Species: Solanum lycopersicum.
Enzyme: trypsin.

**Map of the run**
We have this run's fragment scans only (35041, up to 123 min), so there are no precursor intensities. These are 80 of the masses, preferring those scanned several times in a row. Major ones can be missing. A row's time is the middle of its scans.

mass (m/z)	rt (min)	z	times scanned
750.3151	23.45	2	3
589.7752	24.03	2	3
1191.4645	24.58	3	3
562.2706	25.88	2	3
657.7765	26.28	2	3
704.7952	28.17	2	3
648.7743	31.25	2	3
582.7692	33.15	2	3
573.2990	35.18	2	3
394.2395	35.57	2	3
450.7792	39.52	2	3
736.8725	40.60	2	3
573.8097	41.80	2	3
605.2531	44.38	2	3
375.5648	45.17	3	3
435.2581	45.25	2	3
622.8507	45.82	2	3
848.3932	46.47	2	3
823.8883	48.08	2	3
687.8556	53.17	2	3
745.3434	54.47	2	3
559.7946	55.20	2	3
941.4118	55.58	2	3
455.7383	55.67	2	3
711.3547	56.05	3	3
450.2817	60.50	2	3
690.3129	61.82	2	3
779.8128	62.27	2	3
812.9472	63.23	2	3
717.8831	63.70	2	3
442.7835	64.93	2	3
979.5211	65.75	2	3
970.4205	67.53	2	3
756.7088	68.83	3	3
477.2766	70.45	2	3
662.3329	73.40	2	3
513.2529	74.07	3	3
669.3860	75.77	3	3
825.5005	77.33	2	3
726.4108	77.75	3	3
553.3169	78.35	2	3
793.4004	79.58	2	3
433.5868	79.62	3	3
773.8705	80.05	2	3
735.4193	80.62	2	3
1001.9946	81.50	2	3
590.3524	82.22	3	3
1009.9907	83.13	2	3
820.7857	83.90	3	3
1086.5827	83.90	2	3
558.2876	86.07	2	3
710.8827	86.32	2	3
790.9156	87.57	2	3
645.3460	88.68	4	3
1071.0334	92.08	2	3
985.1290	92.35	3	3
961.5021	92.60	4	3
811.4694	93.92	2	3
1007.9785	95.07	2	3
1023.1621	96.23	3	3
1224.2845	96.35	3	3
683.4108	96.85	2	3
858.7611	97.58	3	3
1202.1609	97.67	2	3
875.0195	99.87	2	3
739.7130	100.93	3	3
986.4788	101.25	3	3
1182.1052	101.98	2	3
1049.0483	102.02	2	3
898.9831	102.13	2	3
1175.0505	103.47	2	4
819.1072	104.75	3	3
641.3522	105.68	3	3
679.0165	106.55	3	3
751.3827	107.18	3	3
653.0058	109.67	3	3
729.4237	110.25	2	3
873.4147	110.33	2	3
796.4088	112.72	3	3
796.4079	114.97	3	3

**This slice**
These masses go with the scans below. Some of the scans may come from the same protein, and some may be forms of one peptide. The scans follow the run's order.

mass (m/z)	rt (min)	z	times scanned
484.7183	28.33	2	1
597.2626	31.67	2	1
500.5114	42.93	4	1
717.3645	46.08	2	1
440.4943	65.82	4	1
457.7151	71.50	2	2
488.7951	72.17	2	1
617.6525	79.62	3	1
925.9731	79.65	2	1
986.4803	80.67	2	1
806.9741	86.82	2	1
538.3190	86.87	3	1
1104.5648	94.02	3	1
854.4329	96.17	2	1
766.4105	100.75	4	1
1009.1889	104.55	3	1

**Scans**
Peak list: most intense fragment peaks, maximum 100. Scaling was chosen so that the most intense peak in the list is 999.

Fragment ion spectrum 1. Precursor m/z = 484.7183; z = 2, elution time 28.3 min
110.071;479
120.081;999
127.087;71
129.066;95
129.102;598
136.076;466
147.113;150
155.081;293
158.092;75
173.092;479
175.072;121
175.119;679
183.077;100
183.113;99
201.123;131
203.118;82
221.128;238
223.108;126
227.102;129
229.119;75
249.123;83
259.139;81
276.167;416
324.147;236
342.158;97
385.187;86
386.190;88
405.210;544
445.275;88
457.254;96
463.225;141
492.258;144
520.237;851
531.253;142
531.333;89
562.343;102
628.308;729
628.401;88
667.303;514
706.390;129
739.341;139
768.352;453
Fragment assignments: 175.12 is y1, 276.17 is y2, 405.21 is y3, 520.24 is y4, 667.30 is y5, 768.35 is y6, 158.09 is y1-NH3, 259.14 is y2-NH3, 183.08 is b2-H2O, 173.09 is a2, 221.13 is internal TF-CO, 249.12 is internal TF, 120.08 is Imm-F
Candidate peptides:
1. EATFDETR [99%]

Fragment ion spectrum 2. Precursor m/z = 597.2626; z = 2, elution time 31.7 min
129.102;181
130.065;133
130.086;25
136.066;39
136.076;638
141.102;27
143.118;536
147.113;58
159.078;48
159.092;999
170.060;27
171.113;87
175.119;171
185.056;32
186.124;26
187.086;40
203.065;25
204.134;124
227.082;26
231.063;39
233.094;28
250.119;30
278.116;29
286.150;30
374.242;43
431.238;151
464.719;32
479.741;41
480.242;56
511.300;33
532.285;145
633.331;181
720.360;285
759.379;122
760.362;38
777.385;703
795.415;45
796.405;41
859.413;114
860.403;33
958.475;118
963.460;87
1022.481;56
Fragment assignments: 175.12 is y1, 431.24 is y4, 532.29 is y5, 633.33 is y6, 720.36 is y7, 777.39 is y8, 963.46 is y9, 231.06 is b2, 286.15 is y2-NH3, 759.38 is y8-H2O, 760.36 is y8-NH3, 203.07 is a2, 159.08 is internal TG, 159.09 is Imm-W
Candidate peptides:
1. DDWGSTTGAQR [99%]

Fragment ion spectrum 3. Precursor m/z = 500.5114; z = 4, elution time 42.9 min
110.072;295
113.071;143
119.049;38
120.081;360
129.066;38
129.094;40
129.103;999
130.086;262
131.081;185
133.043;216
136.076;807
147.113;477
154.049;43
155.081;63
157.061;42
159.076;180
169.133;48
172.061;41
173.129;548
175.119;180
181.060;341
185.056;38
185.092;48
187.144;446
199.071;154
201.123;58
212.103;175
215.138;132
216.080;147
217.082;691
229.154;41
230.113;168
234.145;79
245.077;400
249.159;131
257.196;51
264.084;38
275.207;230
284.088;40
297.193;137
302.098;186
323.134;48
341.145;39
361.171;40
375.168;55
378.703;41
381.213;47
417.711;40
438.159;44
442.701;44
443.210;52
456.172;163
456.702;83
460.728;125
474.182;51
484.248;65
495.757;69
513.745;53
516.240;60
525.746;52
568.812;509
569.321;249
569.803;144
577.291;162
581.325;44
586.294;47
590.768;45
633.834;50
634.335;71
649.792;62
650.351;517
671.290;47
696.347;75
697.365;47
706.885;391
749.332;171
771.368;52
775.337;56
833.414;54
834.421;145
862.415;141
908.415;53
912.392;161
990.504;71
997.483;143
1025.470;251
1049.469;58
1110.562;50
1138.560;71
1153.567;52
Fragment assignments: 147.11 is y1, 275.21 is y2, 568.81 is y10++, 706.89 is y12++, 245.08 is b2, 302.10 is b3, 474.18 is b5, 129.10 is y1-H2O, 130.09 is y1-NH3, 257.20 is y2-H2O, 284.09 is b3-H2O, 456.17 is b5-H2O, 217.08 is a2, 212.10 is internal GAT-H2O, 230.11 is internal GAT, 110.07 is Imm-H, 136.08 is Imm-Y
Candidate peptides:
1. DEGATILYGGDRPEHLKK [90%]

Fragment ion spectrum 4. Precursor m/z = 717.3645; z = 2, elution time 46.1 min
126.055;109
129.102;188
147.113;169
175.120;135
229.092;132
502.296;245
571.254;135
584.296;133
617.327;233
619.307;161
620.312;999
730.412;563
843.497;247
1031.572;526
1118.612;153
Fragment assignments: 147.11 is y1, 502.30 is y5, 617.33 is y6, 730.41 is y7, 843.50 is y8, 1031.57 is y10, 1118.61 is y11, 229.09 is b3, 129.10 is y1-H2O
Candidate peptides:
1. GGNSSSTLIDGGQIK [99%]

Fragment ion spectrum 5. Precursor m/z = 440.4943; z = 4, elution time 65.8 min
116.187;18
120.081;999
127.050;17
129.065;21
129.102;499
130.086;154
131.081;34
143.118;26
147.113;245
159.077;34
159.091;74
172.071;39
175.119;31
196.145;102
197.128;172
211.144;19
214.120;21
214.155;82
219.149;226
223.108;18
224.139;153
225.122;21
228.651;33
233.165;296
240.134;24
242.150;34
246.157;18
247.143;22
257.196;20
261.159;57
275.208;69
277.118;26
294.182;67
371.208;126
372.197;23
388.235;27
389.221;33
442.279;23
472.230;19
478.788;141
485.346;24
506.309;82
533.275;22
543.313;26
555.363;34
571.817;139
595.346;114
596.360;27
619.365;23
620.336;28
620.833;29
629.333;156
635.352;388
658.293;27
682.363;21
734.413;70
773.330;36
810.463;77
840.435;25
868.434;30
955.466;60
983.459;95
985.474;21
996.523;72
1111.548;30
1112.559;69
Fragment assignments: 147.11 is y1, 275.21 is y2, 485.35 is y4, 478.79 is y7++, 543.31 is y8++, 571.82 is y9++, 629.33 is y10++, 242.15 is b2, 389.22 is b3, 129.10 is y1-H2O, 130.09 is y1-NH3, 257.20 is y2-H2O, 620.34 is y10-H2O++, 224.14 is b2-H2O, 225.12 is b2-NH3, 371.21 is b3-H2O, 372.20 is b3-NH3, 214.16 is a2, 211.14 is internal PL, 233.17 is internal LF-CO, 261.16 is internal LF, 472.23 is internal EWR, 120.08 is Imm-F, 159.09 is Imm-W, 620.83 is y10-H2O++ 13C
Candidate peptides:
1. QLFIDGEWREPLKK [99%]

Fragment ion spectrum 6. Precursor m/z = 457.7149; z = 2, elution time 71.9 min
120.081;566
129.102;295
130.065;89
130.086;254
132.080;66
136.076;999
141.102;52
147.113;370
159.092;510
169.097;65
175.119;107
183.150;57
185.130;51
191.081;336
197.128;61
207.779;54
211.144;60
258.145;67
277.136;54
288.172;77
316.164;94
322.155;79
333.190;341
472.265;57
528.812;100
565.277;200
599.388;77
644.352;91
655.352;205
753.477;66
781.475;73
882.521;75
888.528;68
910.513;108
Fragment assignments: none made
Candidate peptides: no confident match

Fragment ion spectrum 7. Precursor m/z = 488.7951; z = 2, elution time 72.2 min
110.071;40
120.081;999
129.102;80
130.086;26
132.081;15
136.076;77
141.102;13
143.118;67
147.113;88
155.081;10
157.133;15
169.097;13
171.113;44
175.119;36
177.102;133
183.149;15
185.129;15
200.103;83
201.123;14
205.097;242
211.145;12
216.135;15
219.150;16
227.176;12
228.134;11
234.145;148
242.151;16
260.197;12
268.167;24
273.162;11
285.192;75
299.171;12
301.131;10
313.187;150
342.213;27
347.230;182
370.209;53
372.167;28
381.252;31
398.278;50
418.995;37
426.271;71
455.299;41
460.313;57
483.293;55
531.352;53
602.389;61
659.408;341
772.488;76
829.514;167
Fragment assignments: 147.11 is y1, 234.15 is y2, 347.23 is y3, 460.31 is y4, 531.35 is y5, 602.39 is y6, 659.41 is y7, 772.49 is y8, 829.51 is y9, 205.10 is b2, 129.10 is y1-H2O, 130.09 is y1-NH3, 216.14 is y2-H2O, 177.10 is a2, 143.12 is internal GL-CO, 157.13 is internal AI-CO, 171.11 is internal GL, 185.13 is internal AI, 200.10 is internal GAA, 201.12 is internal LS, 227.18 is internal IL, 228.13 is internal GLG, 242.15 is internal LGA, 299.17 is internal GLGA, 313.19 is internal LGAA, 120.08 is Imm-F
Candidate peptides:
1. FGLGAAILSK [99%]

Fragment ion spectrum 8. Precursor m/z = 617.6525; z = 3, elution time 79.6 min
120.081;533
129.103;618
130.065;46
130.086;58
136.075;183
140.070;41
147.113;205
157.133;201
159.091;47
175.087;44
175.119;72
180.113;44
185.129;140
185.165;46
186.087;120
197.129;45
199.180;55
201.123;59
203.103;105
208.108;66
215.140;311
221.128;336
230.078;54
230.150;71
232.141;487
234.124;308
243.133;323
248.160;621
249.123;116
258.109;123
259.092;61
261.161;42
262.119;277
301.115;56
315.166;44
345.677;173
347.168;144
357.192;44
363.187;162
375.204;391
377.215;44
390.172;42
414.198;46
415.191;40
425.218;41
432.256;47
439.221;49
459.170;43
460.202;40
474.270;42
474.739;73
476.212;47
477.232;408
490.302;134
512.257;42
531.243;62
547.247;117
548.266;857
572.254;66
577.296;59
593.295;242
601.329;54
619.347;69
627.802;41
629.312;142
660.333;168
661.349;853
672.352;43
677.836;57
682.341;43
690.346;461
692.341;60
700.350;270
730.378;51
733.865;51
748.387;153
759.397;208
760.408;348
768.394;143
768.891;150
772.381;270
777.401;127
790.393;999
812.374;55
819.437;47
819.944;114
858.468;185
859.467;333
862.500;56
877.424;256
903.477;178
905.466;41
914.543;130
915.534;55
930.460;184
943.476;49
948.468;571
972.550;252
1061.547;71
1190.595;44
Fragment assignments: 147.11 is y1, 248.16 is y2, 363.19 is y3, 477.23 is y4, 548.27 is y5, 661.35 is y6, 790.39 is y7, 903.48 is y8, 249.12 is b2, 377.22 is b3, 490.30 is b4, 619.35 is b5, 748.39 is b6, 877.42 is b7, 439.22 is b7++, 948.47 is b8, 474.74 is b8++, 1061.55 is b9, 1190.60 is b10, 129.10 is y1-H2O, 130.09 is y1-NH3, 230.15 is y2-H2O, 460.20 is y4-NH3, 531.24 is y5-NH3, 772.38 is y7-H2O, 601.33 is b5-H2O, 730.38 is b6-H2O, 930.46 is b8-H2O, 221.13 is a2, 157.13 is internal AI-CO, 185.13 is internal AI, 186.09 is internal AN, 215.14 is internal IE-CO, 230.08 is internal ND, 243.13 is internal IE, 259.09 is internal EE, 301.12 is internal AND, 414.20 is internal LAND, 459.17 is internal EEEA, 120.08 is Imm-F
Candidate peptides:
1. TFKIEEEAIELANDTK [99%]

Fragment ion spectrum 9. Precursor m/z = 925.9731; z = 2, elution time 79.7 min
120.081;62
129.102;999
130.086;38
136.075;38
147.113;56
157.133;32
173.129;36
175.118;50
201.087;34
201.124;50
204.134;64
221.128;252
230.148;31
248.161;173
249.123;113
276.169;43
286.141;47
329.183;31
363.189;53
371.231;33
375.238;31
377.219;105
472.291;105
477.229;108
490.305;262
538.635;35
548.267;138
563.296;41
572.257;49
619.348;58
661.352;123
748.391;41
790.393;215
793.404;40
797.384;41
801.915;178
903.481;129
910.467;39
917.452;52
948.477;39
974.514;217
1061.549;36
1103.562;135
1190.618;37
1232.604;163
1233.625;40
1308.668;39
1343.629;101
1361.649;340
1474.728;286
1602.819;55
Same neutral mass as scan 8, at another charge and at about the same time. The peaks in common include scan 8's y1, y2, y3, y4, y5, y6, y7 and y8.
Fragment assignments: 147.11 is y1, 248.16 is y2, 363.19 is y3, 477.23 is y4, 548.27 is y5, 661.35 is y6, 790.39 is y7, 903.48 is y8, 974.51 is y9, 1103.56 is y10, 1232.60 is y11, 1361.65 is y12, 1474.73 is y13, 1602.82 is y14, 801.92 is y14++, 249.12 is b2, 377.22 is b3, 490.31 is b4, 619.35 is b5, 748.39 is b6, 948.48 is b8, 1061.55 is b9, 129.10 is y1-H2O, 130.09 is y1-NH3, 230.15 is y2-H2O, 1343.63 is y12-H2O, 472.29 is b4-H2O, 793.40 is b14-H2O++, 221.13 is a2, 917.45 is precursor-NH3++, 201.09 is internal EA, 276.17 is internal FK, 371.23 is internal KIE, 120.08 is Imm-F
Candidate peptides:
1. TFKIEEEAIELANDTK [99%]

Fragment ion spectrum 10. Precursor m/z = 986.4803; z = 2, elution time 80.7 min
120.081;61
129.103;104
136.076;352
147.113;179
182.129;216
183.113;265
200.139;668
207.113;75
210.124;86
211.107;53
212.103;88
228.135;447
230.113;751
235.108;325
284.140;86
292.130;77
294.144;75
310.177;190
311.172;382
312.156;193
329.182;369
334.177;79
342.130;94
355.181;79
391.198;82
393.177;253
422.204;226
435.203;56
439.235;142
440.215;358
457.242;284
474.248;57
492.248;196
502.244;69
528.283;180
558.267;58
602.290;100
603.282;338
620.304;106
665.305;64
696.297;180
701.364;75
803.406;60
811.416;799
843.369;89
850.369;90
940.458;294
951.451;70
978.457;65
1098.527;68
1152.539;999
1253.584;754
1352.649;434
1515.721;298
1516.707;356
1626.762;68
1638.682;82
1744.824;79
Fragment assignments: 147.11 is y1, 310.18 is y2, 528.28 is y4, 811.42 is y6, 940.46 is y7, 1152.54 is y9, 1253.58 is y10, 1352.65 is y11, 1744.82 is y14, 228.14 is b2, 329.18 is b3, 457.24 is b4, 620.30 is b5, 1515.72 is b13, 129.10 is y1-H2O, 1626.76 is y13-NH3, 210.12 is b2-H2O, 211.11 is b2-NH3, 311.17 is b3-H2O, 312.16 is b3-NH3, 439.24 is b4-H2O, 440.22 is b4-NH3, 602.29 is b5-H2O, 603.28 is b5-NH3, 701.36 is b6-H2O, 200.14 is a2, 212.10 is internal TQ-H2O, 230.11 is internal TQ, 284.14 is internal PW, 292.13 is internal QY, 342.13 is internal PDE, 391.20 is internal QYV, 393.18 is internal TQY, 492.25 is internal VTQY, 502.24 is internal PWAF, 665.31 is internal PWAFY, 696.30 is internal PDEPWA, 120.08 is Imm-F, 136.08 is Imm-Y
Candidate peptides:
1. QVTQYVTPDEPWAFYK [99%]

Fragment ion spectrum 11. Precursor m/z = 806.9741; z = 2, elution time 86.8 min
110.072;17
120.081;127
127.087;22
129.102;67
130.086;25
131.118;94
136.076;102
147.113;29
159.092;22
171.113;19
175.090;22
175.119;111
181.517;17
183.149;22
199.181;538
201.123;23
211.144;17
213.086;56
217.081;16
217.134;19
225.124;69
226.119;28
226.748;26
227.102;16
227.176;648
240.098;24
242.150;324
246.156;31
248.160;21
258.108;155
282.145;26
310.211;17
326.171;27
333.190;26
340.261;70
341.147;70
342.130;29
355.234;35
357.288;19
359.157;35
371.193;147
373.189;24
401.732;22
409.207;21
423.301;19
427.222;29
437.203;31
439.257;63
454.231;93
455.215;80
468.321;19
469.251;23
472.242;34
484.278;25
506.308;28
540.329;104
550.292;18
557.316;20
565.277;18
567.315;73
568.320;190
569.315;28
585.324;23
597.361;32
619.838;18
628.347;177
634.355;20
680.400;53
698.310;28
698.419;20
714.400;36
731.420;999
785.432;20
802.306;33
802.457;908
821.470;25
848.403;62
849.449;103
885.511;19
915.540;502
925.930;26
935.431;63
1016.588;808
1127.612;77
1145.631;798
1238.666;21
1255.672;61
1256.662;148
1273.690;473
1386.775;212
Fragment assignments: 175.12 is y1, 246.16 is y2, 506.31 is y4, 731.42 is y6, 802.46 is y7, 401.73 is y7++, 915.54 is y8, 1016.59 is y9, 1145.63 is y10, 1273.69 is y11, 1386.78 is y12, 227.18 is b2, 340.26 is b3, 468.32 is b4, 597.36 is b5, 714.40 is y6-NH3, 785.43 is y7-NH3, 1127.61 is y10-H2O, 1255.67 is y11-H2O, 1256.66 is y11-NH3, 628.35 is y11-H2O++, 680.40 is b6-H2O, 199.18 is a2, 226.12 is internal PQ, 240.10 is internal QE-H2O, 242.15 is internal IQ, 258.11 is internal QE, 341.15 is internal QET-H2O, 355.23 is internal IIQ, 359.16 is internal QET, 371.19 is internal IQE, 373.19 is internal PQF, 472.24 is internal IQET, 484.28 is internal IIQE, 120.08 is Imm-F
Candidate peptides:
1. LIIQETIAPQFLAR [99%]

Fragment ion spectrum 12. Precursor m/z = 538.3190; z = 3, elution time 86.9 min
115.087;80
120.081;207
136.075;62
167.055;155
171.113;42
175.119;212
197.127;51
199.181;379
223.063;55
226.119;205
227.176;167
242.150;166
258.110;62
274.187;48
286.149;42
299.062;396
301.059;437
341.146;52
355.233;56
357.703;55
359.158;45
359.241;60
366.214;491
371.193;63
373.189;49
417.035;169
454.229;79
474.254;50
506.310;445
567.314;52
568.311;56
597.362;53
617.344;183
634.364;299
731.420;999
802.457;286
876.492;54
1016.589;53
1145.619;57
The same neutral mass as scan 11, at another charge and at about the same time. Shared peaks include scan 11's b2, b5, y1, y4, y6, y7 and y9.
Fragment assignments: 175.12 is y1, 359.24 is y3, 506.31 is y4, 634.36 is y5, 731.42 is y6, 366.21 is y6++, 802.46 is y7, 1016.59 is y9, 227.18 is b2, 597.36 is b5, 617.34 is y5-NH3, 357.70 is y6-NH3++, 199.18 is a2, 226.12 is internal PQ, 242.15 is internal IQ, 258.11 is internal QE, 341.15 is internal QET-H2O, 355.23 is internal IIQ, 359.16 is internal QET, 371.19 is internal IQE, 373.19 is internal PQF, 120.08 is Imm-F
Candidate peptides:
1. LIIQETIAPQFLAR [99%]

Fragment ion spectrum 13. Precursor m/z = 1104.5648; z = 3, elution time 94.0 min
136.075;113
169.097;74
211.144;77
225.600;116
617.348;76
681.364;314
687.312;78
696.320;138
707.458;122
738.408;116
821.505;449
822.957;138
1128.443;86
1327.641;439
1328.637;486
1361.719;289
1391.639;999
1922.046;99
Fragment assignments: 1391.64 is y13, 696.32 is y13++, 707.46 is b6, 821.51 is b7, 1361.72 is b12, 681.36 is b12++, 822.96 is b15++, 1327.64 is y13-CH4SO, 687.31 is y13-H2O++, 169.10 is internal PA, 211.14 is internal LP, 136.08 is Imm-Y, 1328.64 is y13-CH4SO 13C
Candidate peptides:
1. NRLPIINPANEEIIGYIPAATEEDVDM(+15.99)AVK [60%]

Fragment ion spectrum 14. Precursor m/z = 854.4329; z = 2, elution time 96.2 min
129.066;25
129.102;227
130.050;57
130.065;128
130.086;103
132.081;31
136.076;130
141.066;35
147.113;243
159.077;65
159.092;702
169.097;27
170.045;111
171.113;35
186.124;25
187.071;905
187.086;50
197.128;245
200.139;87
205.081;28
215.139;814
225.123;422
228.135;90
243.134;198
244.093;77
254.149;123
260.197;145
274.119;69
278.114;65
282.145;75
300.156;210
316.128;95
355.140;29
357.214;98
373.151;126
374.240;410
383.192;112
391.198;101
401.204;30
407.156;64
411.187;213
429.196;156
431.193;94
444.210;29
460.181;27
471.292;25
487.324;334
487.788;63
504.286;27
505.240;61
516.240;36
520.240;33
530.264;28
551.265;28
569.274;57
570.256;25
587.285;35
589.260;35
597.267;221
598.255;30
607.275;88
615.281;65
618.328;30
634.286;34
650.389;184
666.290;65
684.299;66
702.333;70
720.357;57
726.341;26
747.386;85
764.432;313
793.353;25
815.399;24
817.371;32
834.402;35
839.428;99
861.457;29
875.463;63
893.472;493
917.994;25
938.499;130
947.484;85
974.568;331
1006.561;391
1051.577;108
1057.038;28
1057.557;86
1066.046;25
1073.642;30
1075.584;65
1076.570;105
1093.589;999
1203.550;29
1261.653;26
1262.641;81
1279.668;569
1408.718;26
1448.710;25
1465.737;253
Fragment assignments: 147.11 is y1, 260.20 is y2, 374.24 is y3, 487.32 is y4, 650.39 is y5, 764.43 is y6, 893.47 is y7, 1006.56 is y8, 1093.59 is y9, 1279.67 is y10, 1408.72 is y11, 1465.74 is y12, 243.13 is b2, 300.16 is b3, 429.20 is b4, 615.28 is b5, 815.40 is b7, 129.10 is y1-H2O, 130.09 is y1-NH3, 357.21 is y3-NH3, 875.46 is y7-H2O, 1075.58 is y9-H2O, 1076.57 is y9-NH3, 1261.65 is y10-H2O, 1262.64 is y10-NH3, 1448.71 is y12-NH3, 225.12 is b2-H2O, 282.15 is b3-H2O, 411.19 is b4-H2O, 597.27 is b5-H2O, 684.30 is b6-H2O, 215.14 is a2, 401.20 is a4, 587.29 is a5, 159.08 is internal GE-CO, 171.11 is internal LG, 187.07 is internal GE, 200.14 is internal LN-CO, 228.14 is internal LN, 244.09 is internal EN, 274.12 is internal WS, 278.11 is internal NY, 316.13 is internal EW, 355.14 is internal GEW-H2O, 373.15 is internal GEW, 391.20 is internal NYL, 407.16 is internal ENY, 444.21 is internal SLEN, 460.18 is internal GEWS, 504.29 is internal YLNI, 505.24 is internal NYLN, 520.24 is internal LENY, 136.08 is Imm-Y, 159.09 is Imm-W
Candidate peptides:
1. ELGEWSLENYLNIK [99%]
Further peaks fit a co-eluting peptide: KPAEDGQLVILAAGDKDLYDQVVPAFDVLGKK, charge 4, m/z 853.96; its peaks: 726.34 is b7, 839.43 is b8, 938.50 is b9, 974.57 is y9, 1051.58 is b10, 1073.64 is y10

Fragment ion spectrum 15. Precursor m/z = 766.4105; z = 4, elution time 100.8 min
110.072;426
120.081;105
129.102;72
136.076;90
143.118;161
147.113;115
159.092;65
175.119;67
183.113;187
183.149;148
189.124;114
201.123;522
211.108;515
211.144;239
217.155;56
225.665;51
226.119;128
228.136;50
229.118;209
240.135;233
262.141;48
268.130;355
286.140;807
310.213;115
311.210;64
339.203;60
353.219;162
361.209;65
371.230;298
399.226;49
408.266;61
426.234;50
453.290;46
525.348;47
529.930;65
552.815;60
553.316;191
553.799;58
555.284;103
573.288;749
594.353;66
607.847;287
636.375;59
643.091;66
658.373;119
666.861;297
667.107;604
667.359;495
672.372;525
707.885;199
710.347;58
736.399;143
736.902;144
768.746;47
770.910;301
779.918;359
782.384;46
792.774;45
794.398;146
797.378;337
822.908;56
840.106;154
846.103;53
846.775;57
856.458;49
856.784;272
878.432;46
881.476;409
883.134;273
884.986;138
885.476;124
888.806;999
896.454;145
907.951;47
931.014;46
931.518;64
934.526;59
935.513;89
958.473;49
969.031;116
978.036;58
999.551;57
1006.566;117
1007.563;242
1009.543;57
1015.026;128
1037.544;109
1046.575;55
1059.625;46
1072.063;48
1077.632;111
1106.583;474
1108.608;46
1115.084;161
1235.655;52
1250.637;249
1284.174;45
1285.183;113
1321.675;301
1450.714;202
Fragment assignments: 147.11 is y1, 262.14 is y2, 361.21 is y3, 573.29 is y5, 710.35 is y6, 797.38 is y7, 896.45 is y8, 1009.54 is y9, 1106.58 is y10, 553.80 is y10++, 1250.64 is y12, 1321.68 is y13, 1450.71 is y14, 794.40 is y15++, 529.93 is y15+++, 822.91 is y16++, 907.95 is y18++, 958.47 is y19++, 1015.03 is y20++, 1115.08 is y22++, 1235.66 is y25++, 1284.17 is y26++, 856.46 is y26+++, 888.81 is y27+++, 229.12 is b2, 286.14 is b3, 399.23 is b4, 935.51 is b20++, 129.10 is y1-H2O, 555.28 is y5-H2O, 878.43 is y8-H2O, 211.11 is b2-H2O, 268.13 is b3-H2O, 1285.18 is b27-H2O++, 201.12 is a2, 371.23 is a4, 183.15 is internal LP-CO, 211.14 is internal LP, 226.12 is internal PGA, 228.14 is internal GLG, 310.21 is internal PLV, 339.20 is internal PGAL, 426.23 is internal PGALS, 110.07 is Imm-H
Candidate peptides:
1. EVGLPPGALSILTGLGHEAGSPLVSHPDVDK [99%]

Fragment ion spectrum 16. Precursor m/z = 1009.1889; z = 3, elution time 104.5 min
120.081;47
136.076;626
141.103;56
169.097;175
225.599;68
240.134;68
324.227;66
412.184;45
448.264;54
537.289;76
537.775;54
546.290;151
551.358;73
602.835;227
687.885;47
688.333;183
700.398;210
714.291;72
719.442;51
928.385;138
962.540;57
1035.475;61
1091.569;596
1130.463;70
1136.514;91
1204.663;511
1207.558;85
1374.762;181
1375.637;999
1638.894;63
Fragment assignments: 448.26 is y4, 1035.48 is y9, 1136.51 is y10, 1207.56 is y11, 1375.64 is y13, 688.33 is y13++, 324.23 is b3, 551.36 is b5, 719.44 is b7, 962.54 is b9, 1091.57 is b10, 1204.66 is b11, 1374.76 is b13, 141.10 is internal PA-CO, 169.10 is internal PA, 240.13 is internal PAA, 412.18 is internal PANE, 136.08 is Imm-Y
Candidate peptides:
1. LPIINPANEEIIGYIPAATEEDVDMAVK [85%]

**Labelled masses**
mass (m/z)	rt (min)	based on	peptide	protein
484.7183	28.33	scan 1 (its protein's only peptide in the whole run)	EATFDETR	Amine oxidase domain-containing protein (A0A3Q7I979) (rests on one peptide)
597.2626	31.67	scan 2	DDWGSTTGAQR	AMADH2 (or a close relative)
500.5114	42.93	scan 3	DEGATILYGGDRPEHLKK	AMADH2
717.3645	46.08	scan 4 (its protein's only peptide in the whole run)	GGNSSSTLIDGGQIK	HDA1 (rests on one peptide)
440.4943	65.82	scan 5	QLFIDGEWREPLKK	AMADH2
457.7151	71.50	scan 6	unassigned	-
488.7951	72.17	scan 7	FGLGAAILSK	AMADH2
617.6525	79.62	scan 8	TFKIEEEAIELANDTK	AMADH2
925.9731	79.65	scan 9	TFKIEEEAIELANDTK	AMADH2
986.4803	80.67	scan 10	QVTQYVTPDEPWAFYK	AMADH2
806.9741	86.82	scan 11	LIIQETIAPQFLAR	AMADH2
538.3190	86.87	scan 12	LIIQETIAPQFLAR	AMADH2
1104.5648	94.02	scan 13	NRLPIINPANEEIIGYIPAATEEDVDM(+15.99)AVK (uncertain)	AMADH2, if the peptide is right
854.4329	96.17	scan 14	ELGEWSLENYLNIK	AMADH2
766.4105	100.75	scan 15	EVGLPPGALSILTGLGHEAGSPLVSHPDVDK	AMADH2
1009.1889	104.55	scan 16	LPIINPANEEIIGYIPAATEEDVDMAVK	AMADH2

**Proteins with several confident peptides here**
- Scans 2, 3, 5, 7, 8, 9, 10, 11, 12, 14, 15 and 16: 10 peptides of Aminoaldehyde dehydrogenase 2 (AMADH2, B6ECN9). These scans cover residues 12-25, 28-55, 64-74, 203-233, 301-314, 355-372, 404-429 and 471-500 of its 505 residues. 1 of the peptides could also come from a close relative. Scan 13 may belong here too.